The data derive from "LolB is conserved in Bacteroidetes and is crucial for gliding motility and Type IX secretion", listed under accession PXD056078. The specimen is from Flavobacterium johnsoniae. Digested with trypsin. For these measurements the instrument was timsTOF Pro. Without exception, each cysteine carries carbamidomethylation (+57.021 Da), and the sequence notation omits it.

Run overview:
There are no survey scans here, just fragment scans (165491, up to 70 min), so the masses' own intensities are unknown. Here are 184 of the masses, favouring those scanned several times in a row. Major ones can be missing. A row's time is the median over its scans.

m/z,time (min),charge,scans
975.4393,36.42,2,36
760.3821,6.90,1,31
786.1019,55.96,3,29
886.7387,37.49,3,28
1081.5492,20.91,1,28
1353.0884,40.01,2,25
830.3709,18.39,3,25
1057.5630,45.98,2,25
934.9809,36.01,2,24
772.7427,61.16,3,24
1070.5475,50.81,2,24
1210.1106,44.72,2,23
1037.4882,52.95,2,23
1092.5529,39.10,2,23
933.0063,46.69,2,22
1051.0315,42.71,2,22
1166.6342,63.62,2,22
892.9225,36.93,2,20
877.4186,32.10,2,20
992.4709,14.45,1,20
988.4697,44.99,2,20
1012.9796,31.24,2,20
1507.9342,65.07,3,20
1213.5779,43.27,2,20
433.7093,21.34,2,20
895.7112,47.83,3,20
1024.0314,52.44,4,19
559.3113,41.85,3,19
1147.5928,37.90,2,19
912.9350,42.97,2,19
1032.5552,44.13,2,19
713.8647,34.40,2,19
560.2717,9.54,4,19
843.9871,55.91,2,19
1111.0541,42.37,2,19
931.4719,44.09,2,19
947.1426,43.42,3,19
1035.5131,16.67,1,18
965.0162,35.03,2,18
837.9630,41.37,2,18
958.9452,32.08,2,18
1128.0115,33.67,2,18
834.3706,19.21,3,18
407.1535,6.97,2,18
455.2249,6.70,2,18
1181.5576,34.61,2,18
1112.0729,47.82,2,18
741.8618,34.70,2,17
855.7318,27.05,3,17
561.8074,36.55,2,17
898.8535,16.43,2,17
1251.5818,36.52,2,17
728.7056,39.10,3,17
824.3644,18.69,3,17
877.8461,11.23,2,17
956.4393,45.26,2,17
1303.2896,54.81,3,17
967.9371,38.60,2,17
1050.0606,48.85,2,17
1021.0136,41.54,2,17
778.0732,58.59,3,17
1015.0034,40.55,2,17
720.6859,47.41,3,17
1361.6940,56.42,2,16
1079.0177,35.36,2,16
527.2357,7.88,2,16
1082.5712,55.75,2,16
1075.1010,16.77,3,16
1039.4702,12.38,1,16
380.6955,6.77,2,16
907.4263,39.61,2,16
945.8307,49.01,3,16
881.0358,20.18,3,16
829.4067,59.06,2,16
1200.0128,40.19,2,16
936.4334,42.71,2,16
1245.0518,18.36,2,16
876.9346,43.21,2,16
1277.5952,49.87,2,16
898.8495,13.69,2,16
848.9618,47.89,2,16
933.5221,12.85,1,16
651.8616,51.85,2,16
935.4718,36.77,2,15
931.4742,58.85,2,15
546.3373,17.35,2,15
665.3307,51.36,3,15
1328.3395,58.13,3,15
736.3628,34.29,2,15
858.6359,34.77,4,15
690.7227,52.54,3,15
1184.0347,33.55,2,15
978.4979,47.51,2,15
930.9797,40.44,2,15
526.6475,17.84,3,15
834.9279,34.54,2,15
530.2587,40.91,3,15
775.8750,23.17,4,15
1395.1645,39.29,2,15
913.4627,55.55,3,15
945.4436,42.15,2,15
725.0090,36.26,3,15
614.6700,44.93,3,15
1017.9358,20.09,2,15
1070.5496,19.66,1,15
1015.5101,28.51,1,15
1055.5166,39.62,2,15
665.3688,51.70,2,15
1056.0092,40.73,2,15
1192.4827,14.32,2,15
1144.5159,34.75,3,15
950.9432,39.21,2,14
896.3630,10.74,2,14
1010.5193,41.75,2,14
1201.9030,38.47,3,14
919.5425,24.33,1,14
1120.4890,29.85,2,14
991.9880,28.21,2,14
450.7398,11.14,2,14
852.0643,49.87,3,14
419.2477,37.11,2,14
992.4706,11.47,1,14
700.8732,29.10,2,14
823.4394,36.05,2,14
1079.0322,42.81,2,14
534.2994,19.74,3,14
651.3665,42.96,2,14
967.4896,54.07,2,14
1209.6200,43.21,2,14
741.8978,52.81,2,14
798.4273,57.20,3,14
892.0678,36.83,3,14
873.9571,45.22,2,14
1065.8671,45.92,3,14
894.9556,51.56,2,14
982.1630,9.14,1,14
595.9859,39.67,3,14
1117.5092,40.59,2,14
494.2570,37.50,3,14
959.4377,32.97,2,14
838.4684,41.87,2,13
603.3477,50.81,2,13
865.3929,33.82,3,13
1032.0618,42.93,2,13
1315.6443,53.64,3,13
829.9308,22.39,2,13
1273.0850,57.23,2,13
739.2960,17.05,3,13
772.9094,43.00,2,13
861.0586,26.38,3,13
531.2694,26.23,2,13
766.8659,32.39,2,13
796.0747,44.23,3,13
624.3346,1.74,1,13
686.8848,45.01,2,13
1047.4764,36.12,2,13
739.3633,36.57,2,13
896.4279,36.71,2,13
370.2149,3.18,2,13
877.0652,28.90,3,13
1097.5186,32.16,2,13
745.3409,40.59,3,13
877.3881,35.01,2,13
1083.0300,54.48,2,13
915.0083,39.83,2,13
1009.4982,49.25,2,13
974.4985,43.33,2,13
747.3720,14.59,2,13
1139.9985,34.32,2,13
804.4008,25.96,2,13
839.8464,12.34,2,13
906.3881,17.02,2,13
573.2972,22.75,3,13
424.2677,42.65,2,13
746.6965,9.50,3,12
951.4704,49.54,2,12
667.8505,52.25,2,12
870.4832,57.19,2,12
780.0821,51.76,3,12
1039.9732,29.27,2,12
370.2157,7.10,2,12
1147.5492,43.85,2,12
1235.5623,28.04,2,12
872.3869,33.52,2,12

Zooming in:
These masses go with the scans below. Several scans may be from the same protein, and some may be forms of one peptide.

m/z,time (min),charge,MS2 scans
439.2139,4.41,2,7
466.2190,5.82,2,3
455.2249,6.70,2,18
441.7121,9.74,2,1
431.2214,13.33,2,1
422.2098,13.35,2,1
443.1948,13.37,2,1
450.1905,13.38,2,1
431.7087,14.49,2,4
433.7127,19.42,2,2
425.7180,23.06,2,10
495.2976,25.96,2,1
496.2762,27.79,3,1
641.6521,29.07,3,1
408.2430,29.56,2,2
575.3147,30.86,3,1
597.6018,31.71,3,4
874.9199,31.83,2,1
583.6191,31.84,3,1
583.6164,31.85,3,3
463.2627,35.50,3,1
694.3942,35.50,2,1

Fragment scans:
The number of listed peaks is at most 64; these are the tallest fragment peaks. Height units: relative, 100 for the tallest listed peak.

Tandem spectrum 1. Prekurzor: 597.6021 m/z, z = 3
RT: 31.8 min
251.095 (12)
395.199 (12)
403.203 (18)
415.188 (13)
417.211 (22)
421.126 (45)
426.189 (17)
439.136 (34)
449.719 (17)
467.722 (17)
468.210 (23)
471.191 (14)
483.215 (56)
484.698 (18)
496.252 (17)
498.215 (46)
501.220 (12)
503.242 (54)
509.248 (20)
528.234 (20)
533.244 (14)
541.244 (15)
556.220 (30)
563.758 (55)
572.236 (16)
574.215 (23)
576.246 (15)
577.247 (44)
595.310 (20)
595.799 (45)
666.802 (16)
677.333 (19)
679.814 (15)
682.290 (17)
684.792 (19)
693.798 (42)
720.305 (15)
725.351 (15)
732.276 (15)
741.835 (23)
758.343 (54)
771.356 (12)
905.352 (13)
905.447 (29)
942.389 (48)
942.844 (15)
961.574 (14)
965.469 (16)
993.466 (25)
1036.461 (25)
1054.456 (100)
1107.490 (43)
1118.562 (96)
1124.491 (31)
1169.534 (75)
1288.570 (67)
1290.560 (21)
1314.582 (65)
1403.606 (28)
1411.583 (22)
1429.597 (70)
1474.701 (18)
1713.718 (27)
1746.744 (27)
Assignment: ADIDYALAEAHTTYGR + an aluminium ion in place of three protons (+23.958 Da) (site open)
Match confidence: high, 90%
Explained peaks: [(1118.562, "y10"), (503.242, "y9(2+)"), (421.126, "b4-H2O"), (439.136, "b4"), (595.310, "y11(2+)"), (403.203, "y7(2+)"), (467.722, "y8(2+)"), (496.252, "y4"), (395.199, "y3")]

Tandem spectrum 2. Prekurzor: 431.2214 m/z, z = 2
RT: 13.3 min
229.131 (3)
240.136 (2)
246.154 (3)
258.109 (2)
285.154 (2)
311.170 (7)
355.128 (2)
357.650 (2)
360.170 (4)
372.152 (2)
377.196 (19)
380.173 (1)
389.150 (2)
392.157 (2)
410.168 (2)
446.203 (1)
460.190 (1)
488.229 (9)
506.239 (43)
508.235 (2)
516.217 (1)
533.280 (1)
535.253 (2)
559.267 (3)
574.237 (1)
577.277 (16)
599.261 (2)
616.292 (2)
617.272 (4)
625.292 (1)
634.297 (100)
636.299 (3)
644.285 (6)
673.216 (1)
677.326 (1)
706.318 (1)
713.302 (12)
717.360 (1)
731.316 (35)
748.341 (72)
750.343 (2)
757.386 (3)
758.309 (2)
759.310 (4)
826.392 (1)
Assignment: LNGAEMAR
Match confidence: high, 90%
Explained peaks: [(634.297, "y6"), (748.341, "y7"), (506.239, "y4"), (731.316, "y7-NH3"), (377.196, "y3"), (577.277, "y5"), (488.229, "y4-H2O"), (360.170, "y3-NH3"), (617.272, "y6-NH3"), (246.154, "y2"), (229.131, "y2-NH3"), (559.267, "y5-H2O"), (372.152, "internal NGAE"), (616.292, "y6-H2O"), (285.154, "b3"), (258.109, "internal GAE"), (389.150, "internal GAEM")]

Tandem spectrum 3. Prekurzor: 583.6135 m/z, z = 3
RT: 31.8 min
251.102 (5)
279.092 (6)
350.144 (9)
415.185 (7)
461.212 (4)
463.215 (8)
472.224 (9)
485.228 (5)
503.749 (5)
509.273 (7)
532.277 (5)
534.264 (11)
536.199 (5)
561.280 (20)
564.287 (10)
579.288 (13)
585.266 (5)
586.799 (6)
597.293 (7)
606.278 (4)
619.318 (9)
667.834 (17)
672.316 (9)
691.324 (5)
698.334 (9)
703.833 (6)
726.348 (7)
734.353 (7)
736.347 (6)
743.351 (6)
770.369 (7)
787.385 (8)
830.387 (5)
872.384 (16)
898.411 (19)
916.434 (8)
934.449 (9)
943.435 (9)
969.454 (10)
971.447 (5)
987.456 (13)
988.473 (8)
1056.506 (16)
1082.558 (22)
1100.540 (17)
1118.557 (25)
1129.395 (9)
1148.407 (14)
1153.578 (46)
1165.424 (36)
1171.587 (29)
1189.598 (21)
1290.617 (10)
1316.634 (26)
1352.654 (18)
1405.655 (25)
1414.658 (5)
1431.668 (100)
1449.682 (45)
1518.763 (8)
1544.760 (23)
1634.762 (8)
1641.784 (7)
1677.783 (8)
Assignment: not identified

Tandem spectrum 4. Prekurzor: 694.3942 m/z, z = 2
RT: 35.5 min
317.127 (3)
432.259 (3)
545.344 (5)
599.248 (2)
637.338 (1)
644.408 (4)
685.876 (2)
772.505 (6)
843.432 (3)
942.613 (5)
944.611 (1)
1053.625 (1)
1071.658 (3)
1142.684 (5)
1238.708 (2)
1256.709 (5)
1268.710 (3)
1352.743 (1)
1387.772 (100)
Assignment: MNAEGIKVLISGR
Match confidence: very high, 99%
Explained peaks: [(1387.772, "prec"), (772.505, "y7"), (545.344, "y5"), (942.613, "y9"), (1142.684, "y11"), (1256.709, "y12"), (644.408, "y6"), (317.127, "b3"), (1071.658, "y10"), (843.432, "b8"), (432.259, "y4"), (685.876, "prec-NH3(2+)"), (1238.708, "y12-H2O"), (599.248, "b6-NH3"), (1053.625, "y10-H2O")]

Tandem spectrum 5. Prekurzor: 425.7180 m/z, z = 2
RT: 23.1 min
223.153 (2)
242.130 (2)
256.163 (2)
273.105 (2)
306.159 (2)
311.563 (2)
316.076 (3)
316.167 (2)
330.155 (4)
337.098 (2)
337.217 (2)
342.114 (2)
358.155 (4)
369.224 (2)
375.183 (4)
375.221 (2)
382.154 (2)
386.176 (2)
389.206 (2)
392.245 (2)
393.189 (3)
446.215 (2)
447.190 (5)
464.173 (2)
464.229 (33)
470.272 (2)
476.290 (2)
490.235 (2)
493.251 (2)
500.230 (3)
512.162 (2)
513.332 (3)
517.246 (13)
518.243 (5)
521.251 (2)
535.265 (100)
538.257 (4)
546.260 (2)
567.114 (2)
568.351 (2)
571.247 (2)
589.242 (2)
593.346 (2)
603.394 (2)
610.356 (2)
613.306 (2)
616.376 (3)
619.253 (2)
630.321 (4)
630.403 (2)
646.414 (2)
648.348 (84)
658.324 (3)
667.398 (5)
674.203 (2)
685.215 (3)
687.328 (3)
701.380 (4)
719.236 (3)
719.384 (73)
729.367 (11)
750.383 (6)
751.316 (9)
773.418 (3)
Assignment: MAIAASMR
Match confidence: very high, 99%
Explained peaks: [(535.265, "y5"), (648.348, "y6"), (719.384, "y7"), (464.229, "y4"), (518.243, "y5-NH3"), (701.380, "y7-H2O"), (375.183, "y3-H2O"), (393.189, "y3"), (316.167, "b3"), (306.159, "y2"), (446.215, "y4-H2O"), (256.163, "internal AIA")]

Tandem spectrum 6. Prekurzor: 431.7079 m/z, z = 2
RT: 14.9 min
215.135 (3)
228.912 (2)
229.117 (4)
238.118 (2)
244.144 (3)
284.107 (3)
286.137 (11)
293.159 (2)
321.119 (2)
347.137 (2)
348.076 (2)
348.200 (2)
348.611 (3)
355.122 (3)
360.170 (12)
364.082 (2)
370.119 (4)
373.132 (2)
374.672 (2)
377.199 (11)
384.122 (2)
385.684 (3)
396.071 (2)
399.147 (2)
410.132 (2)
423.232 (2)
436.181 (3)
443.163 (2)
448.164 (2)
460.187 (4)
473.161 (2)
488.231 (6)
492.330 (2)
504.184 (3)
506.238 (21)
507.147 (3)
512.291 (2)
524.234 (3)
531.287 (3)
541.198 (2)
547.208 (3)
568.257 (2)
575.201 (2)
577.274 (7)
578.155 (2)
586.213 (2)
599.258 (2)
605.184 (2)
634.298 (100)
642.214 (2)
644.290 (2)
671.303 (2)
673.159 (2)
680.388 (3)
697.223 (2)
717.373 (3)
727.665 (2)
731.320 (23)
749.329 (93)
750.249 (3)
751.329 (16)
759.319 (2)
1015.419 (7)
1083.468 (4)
Against scan 2, this peptide measures about 0.97 Da heavier. Shared peaks include scan 2's y3, y4, y5 and y6. Shifted by that mass: scan 2's y7 to 749.329.
Assignment: LN(+0.98)GAEMAR
Match confidence: very high, 99%
Explained peaks: [(634.298, "y6"), (749.329, "y7"), (731.320, "y7-H2O"), (506.238, "y4"), (360.170, "y3-NH3"), (286.137, "b3"), (377.199, "y3"), (577.274, "y5"), (488.231, "y4-H2O"), (229.117, "b2"), (599.258, "b6-H2O"), (373.132, "internal N(+0.98)GAE")]

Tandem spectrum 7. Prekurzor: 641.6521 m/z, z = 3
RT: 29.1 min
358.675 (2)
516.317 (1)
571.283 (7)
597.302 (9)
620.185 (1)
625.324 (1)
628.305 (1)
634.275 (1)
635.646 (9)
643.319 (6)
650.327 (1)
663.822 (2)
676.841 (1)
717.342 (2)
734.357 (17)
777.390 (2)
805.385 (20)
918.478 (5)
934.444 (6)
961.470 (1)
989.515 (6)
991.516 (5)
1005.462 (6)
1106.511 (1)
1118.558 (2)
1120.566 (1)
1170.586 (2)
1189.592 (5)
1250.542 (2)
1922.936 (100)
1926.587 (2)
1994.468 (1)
Assignment: RADIDYALAEAHTTYGR
Match confidence: very high, 99%
Explained peaks: [(1922.936, "prec"), (805.385, "b7"), (734.357, "b6"), (597.302, "y5"), (635.646, "prec-H2O(3+)"), (571.283, "b5"), (989.515, "b9"), (1005.462, "y9"), (934.444, "y8"), (918.478, "b8"), (1189.592, "b11"), (1118.558, "b10"), (717.342, "y6-NH3"), (663.822, "b12(2+)"), (777.390, "a7"), (358.675, "b6-H2O(2+)"), (676.841, "y12(2+)")]

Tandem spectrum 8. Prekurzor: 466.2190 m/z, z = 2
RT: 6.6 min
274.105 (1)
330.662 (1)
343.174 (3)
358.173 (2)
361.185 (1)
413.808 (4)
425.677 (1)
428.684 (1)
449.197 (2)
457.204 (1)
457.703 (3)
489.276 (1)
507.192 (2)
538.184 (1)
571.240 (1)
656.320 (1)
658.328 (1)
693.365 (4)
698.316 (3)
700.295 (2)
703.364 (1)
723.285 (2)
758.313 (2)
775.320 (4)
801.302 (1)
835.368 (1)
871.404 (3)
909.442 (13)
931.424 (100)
Assignment: not identified

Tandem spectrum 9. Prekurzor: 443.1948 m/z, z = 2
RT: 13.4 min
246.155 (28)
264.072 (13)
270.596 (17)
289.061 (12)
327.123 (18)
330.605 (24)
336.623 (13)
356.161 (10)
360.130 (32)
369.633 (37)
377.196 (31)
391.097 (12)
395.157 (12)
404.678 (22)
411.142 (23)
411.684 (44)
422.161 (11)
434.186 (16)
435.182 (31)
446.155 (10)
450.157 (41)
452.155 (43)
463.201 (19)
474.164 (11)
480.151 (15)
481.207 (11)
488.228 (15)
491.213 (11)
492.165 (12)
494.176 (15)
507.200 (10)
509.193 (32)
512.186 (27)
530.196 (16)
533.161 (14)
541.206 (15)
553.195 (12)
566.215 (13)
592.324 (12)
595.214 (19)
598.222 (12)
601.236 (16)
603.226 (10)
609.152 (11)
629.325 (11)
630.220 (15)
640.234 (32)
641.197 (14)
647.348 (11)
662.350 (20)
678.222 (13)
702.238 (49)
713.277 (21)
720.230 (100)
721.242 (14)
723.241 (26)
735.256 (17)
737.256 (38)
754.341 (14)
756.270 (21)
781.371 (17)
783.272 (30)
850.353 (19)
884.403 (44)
Against scan 2, this peptide measures about 23.95 Da heavier. The peaks in common include scan 2's y2 and y3. Moved by the same mass: that scan's y4 to 530.196, y5 to 601.236.
Assignment: LNGAEMAR with an aluminium ion in place of three protons (+23.958 Da); the site is not settled
Match confidence: high, 90%
Explained peaks: [(509.193, "b5"), (640.234, "b6"), (377.196, "y3"), (246.155, "y2"), (512.186, "y4-H2O"), (530.196, "y4"), (434.186, "prec-H2O(2+)"), (601.236, "y5"), (492.165, "b5-NH3")]

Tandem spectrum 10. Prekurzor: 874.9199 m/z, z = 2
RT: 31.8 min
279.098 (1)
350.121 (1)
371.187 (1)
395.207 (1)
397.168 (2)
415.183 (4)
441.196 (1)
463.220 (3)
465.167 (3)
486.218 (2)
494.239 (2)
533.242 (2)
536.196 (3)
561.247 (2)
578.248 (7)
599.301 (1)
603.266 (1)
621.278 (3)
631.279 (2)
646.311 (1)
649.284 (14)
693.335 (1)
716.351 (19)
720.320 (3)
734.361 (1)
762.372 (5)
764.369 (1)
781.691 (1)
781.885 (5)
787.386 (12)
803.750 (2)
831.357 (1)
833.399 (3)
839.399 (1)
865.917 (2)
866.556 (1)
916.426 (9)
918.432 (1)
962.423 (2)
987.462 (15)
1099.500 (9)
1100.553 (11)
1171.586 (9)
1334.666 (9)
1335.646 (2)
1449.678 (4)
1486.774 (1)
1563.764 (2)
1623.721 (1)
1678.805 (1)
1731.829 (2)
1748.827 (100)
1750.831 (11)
Assignment: ADIDYALAEAHT(-18.01)TYGR
Match confidence: low, 45%
Other possibilities: ADIDYALAEAHTT(-18.01)YGR, low, 45%
These differ only in where the modification sits.
Explained peaks for the first candidate: [(1748.827, "prec"), (716.351, "y6"), (987.462, "y9"), (649.284, "b6"), (787.386, "y7"), (1100.553, "y10"), (1334.666, "y12"), (916.426, "y8"), (1171.586, "y11"), (578.248, "b5"), (762.372, "b7"), (781.885, "y14(2+)"), (415.183, "b4"), (1449.678, "y13"), (833.399, "b8"), (463.220, "internal IDYA"), (631.279, "b6-H2O"), (397.168, "b4-H2O"), (494.239, "y9(2+)"), (865.917, "prec-H2O(2+)"), (279.098, "internal DY"), (395.207, "y3"), (839.399, "y15(2+)")]

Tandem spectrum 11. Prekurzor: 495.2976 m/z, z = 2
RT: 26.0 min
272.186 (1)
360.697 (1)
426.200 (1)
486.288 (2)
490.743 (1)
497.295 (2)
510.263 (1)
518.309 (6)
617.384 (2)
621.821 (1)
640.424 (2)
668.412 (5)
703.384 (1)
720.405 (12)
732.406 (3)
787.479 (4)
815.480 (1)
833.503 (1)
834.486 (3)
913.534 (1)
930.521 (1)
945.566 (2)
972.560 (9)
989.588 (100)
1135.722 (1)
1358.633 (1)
Assignment: RIPLSTFR
Match confidence: high, 90%
Explained peaks: [(989.588, "prec"), (720.405, "y6"), (668.412, "b6"), (510.263, "y4"), (815.480, "b7"), (703.384, "y6-NH3")]

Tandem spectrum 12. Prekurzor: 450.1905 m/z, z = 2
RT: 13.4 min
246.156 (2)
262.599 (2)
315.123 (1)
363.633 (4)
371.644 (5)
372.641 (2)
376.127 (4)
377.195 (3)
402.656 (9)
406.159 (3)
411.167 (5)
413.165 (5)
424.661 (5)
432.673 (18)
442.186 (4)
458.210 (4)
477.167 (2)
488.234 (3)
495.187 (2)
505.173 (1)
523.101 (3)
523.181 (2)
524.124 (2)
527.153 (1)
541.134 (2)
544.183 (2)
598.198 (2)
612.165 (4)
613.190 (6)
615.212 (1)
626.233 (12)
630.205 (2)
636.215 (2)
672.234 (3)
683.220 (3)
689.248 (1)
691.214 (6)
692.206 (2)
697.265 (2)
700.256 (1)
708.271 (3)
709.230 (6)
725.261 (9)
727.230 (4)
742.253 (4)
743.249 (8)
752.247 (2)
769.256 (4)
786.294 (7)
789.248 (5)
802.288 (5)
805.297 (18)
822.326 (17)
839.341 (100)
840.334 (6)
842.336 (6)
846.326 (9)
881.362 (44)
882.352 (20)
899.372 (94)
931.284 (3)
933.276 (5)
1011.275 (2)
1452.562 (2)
Assignment: LNGAEMAR + a calcium ion in place of two protons (+37.947 Da) (site open)
Match confidence: low, 40%
Explained peaks: [(899.372, "prec"), (725.261, "b7"), (786.294, "y7"), (769.256, "y7-NH3"), (672.234, "y6"), (377.195, "y3"), (246.156, "y2"), (598.198, "y5-NH3"), (523.181, "b5"), (636.215, "b6-H2O"), (697.265, "a7"), (544.183, "y4"), (495.187, "a5"), (615.212, "y5"), (527.153, "y4-NH3"), (505.173, "b5-H2O")]

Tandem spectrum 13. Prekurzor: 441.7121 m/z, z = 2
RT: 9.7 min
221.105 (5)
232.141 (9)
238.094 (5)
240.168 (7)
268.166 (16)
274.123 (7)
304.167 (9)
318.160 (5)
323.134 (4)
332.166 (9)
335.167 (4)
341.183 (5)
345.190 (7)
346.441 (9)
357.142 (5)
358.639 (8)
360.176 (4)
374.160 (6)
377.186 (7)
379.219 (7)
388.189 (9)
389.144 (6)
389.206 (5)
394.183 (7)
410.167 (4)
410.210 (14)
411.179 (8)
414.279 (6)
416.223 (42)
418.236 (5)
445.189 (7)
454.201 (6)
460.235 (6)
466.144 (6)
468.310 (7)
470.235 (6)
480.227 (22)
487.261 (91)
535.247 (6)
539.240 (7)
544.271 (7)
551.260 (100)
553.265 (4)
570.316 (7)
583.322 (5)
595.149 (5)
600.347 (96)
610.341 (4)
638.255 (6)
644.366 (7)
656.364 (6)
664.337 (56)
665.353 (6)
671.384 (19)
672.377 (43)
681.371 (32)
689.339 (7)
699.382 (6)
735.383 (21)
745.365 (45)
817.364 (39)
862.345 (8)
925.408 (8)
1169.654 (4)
Assignment: M(+15.99)AIAASM(+15.99)R
Match confidence: very high, 99%
Explained peaks: [(551.260, "y5"), (600.347, "y6-CH4SO"), (487.261, "y5-CH4SO"), (664.337, "y6"), (416.223, "y4-CH4SO"), (480.227, "y4"), (735.383, "y7"), (671.384, "y7-CH4SO"), (268.166, "b3-CH4SO"), (304.167, "a3"), (332.166, "b3"), (345.190, "y3-CH4SO")]

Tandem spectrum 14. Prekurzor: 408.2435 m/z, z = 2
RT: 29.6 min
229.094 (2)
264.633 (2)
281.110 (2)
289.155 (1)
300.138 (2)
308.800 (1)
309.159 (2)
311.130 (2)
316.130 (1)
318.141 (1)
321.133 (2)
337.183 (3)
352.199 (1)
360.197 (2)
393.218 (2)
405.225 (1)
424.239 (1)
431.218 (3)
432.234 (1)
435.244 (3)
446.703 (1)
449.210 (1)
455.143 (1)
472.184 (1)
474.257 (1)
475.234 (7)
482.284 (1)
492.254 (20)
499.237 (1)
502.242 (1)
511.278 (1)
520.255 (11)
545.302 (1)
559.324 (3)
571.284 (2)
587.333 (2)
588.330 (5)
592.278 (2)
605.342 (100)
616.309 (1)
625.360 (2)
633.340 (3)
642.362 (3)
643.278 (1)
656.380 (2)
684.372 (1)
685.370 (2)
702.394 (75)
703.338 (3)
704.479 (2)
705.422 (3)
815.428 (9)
Assignment: IPLST(-18.01)FR
Match confidence: moderate, 75%
Other possibilities: IPLS(-18.01)TFR, very low, 10%
These differ only in where the modification sits.
Explained peaks for the first candidate: [(605.342, "y5"), (702.394, "y6"), (492.254, "y4"), (475.234, "y4-NH3"), (685.370, "y6-NH3"), (587.333, "y5-H2O"), (405.225, "y3"), (684.372, "y6-H2O")]

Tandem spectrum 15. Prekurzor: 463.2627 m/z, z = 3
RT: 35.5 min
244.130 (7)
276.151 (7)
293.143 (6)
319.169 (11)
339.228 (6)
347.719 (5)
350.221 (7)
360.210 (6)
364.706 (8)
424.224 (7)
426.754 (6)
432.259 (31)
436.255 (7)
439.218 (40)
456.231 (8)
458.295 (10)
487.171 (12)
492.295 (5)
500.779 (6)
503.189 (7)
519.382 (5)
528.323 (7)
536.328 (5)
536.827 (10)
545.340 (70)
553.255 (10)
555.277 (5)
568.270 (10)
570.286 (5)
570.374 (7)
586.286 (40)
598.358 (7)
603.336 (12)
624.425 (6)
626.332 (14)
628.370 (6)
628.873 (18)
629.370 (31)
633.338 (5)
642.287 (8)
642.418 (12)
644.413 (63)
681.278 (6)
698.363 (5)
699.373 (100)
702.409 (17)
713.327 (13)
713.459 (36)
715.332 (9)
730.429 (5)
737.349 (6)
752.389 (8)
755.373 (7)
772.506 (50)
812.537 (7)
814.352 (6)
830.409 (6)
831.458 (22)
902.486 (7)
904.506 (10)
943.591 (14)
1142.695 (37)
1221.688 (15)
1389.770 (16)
Same neutral mass as scan 4, in a different charge state and at about the same time. Recurring here: scan 4's y4, y5, y6, y7 and y11.
Assignment: MNAEGIKVLISGR
Match confidence: very high, 99%
Explained peaks: [(545.340, "y5"), (644.413, "y6"), (772.506, "y7"), (1142.695, "y11"), (432.259, "y4"), (628.873, "y12(2+)"), (319.169, "y3"), (503.189, "b5"), (528.323, "y5-NH3"), (536.328, "y10(2+)")]

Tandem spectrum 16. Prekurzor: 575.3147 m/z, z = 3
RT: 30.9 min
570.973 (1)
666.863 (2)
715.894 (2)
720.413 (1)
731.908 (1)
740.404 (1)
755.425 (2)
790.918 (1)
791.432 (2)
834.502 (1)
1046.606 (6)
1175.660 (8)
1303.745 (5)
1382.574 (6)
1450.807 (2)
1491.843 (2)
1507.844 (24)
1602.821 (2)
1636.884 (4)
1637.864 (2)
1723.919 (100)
Assignment: SEGFKEGRIPLSTFR
Match confidence: very high, 99%
Explained peaks: [(1723.919, "prec"), (1507.844, "y13"), (1175.660, "y10"), (1046.606, "y9"), (1303.745, "y11"), (1636.884, "y14"), (1450.807, "y12"), (720.413, "y6")]

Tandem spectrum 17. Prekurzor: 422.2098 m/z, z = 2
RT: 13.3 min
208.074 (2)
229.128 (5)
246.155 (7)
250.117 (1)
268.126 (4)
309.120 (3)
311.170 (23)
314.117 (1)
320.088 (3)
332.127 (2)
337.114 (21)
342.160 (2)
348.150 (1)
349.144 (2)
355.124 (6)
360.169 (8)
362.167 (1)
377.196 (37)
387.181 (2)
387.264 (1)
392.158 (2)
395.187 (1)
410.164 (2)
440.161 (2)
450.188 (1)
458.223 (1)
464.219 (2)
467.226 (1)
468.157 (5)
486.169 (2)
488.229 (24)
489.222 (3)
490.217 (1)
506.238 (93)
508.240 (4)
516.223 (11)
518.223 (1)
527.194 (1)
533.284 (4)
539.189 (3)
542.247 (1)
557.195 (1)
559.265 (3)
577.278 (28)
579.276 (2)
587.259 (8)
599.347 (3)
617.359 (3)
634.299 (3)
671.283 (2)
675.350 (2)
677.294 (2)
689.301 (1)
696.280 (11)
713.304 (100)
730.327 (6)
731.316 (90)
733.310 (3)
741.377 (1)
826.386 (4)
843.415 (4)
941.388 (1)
Assignment: no peptide assigned

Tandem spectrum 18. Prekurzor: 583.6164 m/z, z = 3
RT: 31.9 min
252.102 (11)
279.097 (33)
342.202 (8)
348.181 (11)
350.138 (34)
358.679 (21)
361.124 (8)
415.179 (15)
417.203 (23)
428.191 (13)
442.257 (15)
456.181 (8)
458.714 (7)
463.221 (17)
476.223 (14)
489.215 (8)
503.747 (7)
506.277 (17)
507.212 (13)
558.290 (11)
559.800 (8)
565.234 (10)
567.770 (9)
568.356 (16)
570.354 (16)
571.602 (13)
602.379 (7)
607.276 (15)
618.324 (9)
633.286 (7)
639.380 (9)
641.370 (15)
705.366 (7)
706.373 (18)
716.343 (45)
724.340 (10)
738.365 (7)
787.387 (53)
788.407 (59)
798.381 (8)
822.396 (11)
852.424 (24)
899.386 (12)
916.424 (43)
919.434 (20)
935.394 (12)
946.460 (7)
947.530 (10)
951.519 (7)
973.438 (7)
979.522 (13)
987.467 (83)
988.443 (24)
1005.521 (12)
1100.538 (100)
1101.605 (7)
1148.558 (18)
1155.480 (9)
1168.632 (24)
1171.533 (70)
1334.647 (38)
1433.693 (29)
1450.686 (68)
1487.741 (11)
Assignment: ADIDYALAEAHT(-18.01)TYGR
Match confidence: very low, 20%
Other possibilities: ADIDYALAEAHTT(-18.01)YGR, very low, 20%
These differ only in where the modification sits.
Explained peaks for the first candidate: [(1100.538, "y10"), (987.467, "y9"), (787.387, "y7"), (716.343, "y6"), (916.424, "y8"), (1334.647, "y12"), (358.679, "y6(2+)"), (415.179, "b4"), (899.386, "y8-NH3"), (458.714, "y8(2+)")]

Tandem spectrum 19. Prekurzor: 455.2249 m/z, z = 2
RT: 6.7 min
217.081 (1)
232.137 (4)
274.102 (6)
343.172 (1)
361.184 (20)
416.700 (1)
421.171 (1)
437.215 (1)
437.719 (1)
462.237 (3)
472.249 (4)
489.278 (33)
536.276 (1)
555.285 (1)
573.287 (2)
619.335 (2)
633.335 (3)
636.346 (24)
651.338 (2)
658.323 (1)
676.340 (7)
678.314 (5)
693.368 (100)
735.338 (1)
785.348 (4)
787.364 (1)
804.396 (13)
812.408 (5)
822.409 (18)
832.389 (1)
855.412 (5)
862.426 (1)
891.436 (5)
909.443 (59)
Assignment: SEGFKEGR
Match confidence: very high, 99%
Explained peaks: [(693.368, "y6"), (909.443, "prec"), (489.278, "y4"), (636.346, "y5"), (361.184, "y3"), (822.409, "y7"), (804.396, "y7-H2O"), (676.340, "y6-NH3"), (274.102, "b3"), (678.314, "b6"), (472.249, "y4-NH3"), (232.137, "y2"), (462.237, "internal EGFK"), (735.338, "b7"), (217.081, "b2"), (421.171, "b4"), (343.172, "y3-H2O")]

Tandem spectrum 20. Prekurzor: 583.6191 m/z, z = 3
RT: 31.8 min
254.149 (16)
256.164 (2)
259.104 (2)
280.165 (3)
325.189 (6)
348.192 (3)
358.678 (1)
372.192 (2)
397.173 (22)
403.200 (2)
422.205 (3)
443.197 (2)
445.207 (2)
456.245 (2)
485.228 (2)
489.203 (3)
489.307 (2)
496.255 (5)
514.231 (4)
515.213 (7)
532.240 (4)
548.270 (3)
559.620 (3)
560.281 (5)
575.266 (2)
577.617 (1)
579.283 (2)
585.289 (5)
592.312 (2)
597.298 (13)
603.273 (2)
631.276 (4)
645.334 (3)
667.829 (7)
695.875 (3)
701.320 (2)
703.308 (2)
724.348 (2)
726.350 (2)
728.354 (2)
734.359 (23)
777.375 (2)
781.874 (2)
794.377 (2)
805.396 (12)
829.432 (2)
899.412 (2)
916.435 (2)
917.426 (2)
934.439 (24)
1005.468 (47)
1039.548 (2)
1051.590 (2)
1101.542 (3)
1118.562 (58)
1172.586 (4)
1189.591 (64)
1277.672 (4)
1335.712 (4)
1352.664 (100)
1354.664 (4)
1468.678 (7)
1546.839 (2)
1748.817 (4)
Against scan 1, this peptide measures about 41.95 Da lighter. The peaks in common include scan 1's y4, y7(2+) and y10.
Assignment: ADID(-18.01)YALAEAHTTYGR
Match confidence: low, 60%
Other possibilities: AD(-18.01)IDYALAEAHTTYGR, very low, 20%
These differ only in where the modification sits.
Explained peaks for the first candidate: [(1352.664, "y12"), (1189.591, "y11"), (1118.562, "y10"), (1005.468, "y9"), (934.439, "y8"), (734.359, "y6"), (397.173, "b4"), (597.298, "y5"), (805.396, "y7"), (667.829, "y12-H2O(2+)"), (496.255, "y4"), (631.276, "b6"), (1748.817, "prec"), (1172.586, "y11-NH3"), (348.192, "internal YAL"), (1101.542, "y10-NH3"), (781.874, "y14(2+)"), (726.350, "b7-H2O"), (917.426, "y8-NH3"), (256.164, "internal ALA"), (916.435, "y8-H2O"), (579.283, "y5-H2O"), (445.207, "internal ID(-18.01)YA"), (403.200, "y7(2+)"), (577.617, "prec-H2O(3+)"), (358.678, "y6-H2O(2+)")]

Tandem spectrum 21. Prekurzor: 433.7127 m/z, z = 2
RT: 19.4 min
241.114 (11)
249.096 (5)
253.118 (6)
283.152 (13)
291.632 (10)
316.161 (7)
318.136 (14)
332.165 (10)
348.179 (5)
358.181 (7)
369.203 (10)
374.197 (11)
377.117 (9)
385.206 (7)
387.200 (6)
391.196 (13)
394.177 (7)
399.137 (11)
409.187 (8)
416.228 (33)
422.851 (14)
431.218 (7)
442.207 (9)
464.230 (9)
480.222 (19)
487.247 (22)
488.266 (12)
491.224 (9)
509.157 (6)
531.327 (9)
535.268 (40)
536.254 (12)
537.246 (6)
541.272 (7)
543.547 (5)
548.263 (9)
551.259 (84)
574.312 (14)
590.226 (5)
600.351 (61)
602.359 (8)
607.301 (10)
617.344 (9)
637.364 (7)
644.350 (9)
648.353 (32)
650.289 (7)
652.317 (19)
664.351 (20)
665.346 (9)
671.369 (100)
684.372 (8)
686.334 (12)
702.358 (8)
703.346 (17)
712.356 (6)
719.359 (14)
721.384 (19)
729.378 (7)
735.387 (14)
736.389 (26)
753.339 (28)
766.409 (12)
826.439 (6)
Relative to scan 13, the neutral mass is about 16.00 Da lighter. Recurring here: that scan's y4, y5, y6 and y7.
Assignment: MAIAASM(+15.99)R
Match confidence: very high, 98%
Explained peaks: [(551.259, "y5"), (416.228, "y4-CH4SO"), (664.351, "y6"), (480.222, "y4"), (735.387, "y7"), (409.187, "y3"), (387.200, "b4")]

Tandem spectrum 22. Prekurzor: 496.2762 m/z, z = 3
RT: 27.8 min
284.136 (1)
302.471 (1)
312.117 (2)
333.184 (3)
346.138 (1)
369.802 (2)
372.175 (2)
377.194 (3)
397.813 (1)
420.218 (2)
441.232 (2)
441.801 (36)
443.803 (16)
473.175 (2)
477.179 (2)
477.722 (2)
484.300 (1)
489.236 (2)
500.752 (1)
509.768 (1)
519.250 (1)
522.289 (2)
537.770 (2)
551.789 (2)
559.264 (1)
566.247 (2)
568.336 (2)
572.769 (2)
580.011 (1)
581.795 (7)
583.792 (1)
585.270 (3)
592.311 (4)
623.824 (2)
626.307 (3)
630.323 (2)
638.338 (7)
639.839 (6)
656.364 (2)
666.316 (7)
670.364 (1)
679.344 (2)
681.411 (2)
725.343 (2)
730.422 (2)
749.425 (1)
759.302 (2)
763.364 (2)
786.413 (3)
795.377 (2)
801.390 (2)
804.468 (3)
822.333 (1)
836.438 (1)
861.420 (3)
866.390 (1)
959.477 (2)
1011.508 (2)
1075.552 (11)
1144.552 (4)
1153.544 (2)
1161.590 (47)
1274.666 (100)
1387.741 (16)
Assignment: VLISGRLNGAEMAR
Match confidence: high, 90%
Explained peaks: [(1274.666, "y12"), (1161.590, "y11"), (1387.741, "y13"), (1144.552, "y11-NH3"), (861.420, "y8"), (377.194, "y3"), (572.769, "y11-NH3(2+)"), (537.770, "y10(2+)"), (500.752, "y9-NH3(2+)"), (559.264, "y5-H2O")]

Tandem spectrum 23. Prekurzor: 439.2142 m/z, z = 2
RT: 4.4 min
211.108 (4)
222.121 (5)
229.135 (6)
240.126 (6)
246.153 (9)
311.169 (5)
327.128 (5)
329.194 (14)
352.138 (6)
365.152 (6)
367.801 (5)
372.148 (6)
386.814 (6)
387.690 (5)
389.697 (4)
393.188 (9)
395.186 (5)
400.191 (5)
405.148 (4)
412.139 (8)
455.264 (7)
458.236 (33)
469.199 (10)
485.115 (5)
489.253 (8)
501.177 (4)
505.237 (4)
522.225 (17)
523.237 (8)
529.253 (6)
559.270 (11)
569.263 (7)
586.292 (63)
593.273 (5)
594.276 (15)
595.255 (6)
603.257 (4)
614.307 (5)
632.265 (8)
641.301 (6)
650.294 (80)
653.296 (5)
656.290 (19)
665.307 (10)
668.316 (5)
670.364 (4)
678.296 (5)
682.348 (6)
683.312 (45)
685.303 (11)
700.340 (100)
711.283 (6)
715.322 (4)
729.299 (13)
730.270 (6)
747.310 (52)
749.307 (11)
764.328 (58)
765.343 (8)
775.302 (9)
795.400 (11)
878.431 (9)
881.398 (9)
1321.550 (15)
Compared with scan 2, the neutral mass is about 15.99 Da heavier. The peaks in common include that scan's y2. Shifted by that mass: scan 2's y3 to 393.188, y4 to 522.225, y5 to 593.273, y6 to 650.294, y7 to 764.328.
Assignment: LNGAEM(+15.99)AR
Match confidence: very high, 99%
Explained peaks: [(650.294, "y6"), (586.292, "y6-CH4SO"), (764.328, "y7"), (747.310, "y7-NH3"), (522.225, "y4"), (685.303, "b7-H2O"), (393.188, "y3"), (246.153, "y2"), (632.265, "b6"), (372.148, "internal NGAE"), (593.273, "y5"), (211.108, "b2-NH3")]

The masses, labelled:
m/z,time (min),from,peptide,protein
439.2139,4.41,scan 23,LNGAEM(+15.99)AR,rpsC
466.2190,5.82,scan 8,no label,-
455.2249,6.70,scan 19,SEGFKEGR,rpsC
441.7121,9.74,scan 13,M(+15.99)AIAASM(+15.99)R,rpsC
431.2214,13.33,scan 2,LNGAEMAR,rpsC
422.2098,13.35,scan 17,no label,-
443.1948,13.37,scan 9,"LNGAEMAR plus an aluminium ion in place of three protons (+23.958 Da), site not determined",rpsC
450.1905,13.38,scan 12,"LNGAEMAR plus a calcium ion in place of two protons (+37.947 Da), site not determined (only a guess)","rpsC, if the peptide is right"
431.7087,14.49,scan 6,LN(+0.98)GAEMAR,rpsC
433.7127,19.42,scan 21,MAIAASM(+15.99)R,rpsC
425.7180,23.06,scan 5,MAIAASMR,rpsC
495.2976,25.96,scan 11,RIPLSTFR,rpsC
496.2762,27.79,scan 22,VLISGRLNGAEMAR,rpsC
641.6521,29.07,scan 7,RADIDYALAEAHTTYGR,rpsC
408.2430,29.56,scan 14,IPLST(-18.01)FR (site uncertain),rpsC
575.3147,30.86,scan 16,SEGFKEGRIPLSTFR,rpsC
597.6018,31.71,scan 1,ADIDYALAEAHTTYGR with an aluminium ion in place of three protons (+23.958 Da) (unlocalised),rpsC
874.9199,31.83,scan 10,ADIDYALAEAHT(-18.01)TYGR (site uncertain),rpsC
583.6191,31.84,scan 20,ADID(-18.01)YALAEAHTTYGR (site uncertain),rpsC
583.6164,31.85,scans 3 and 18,ADIDYALAEAHT(-18.01)TYGR (only a guess),"rpsC, if the peptide is right"
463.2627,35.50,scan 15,MNAEGIKVLISGR,rpsC
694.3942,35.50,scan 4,MNAEGIKVLISGR,rpsC

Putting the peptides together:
- Scans 1, 2, 4, 5, 6, 7, 9, 10, 11, 13, 14, 15, 16, 19, 20, 21, 22 and 23: 10 peptides of Small ribosomal subunit protein uS3 (rpsC, A5FMZ4). These scans cover residues 135-194 of its 252 residues. Scans 12 and 18 may belong here too.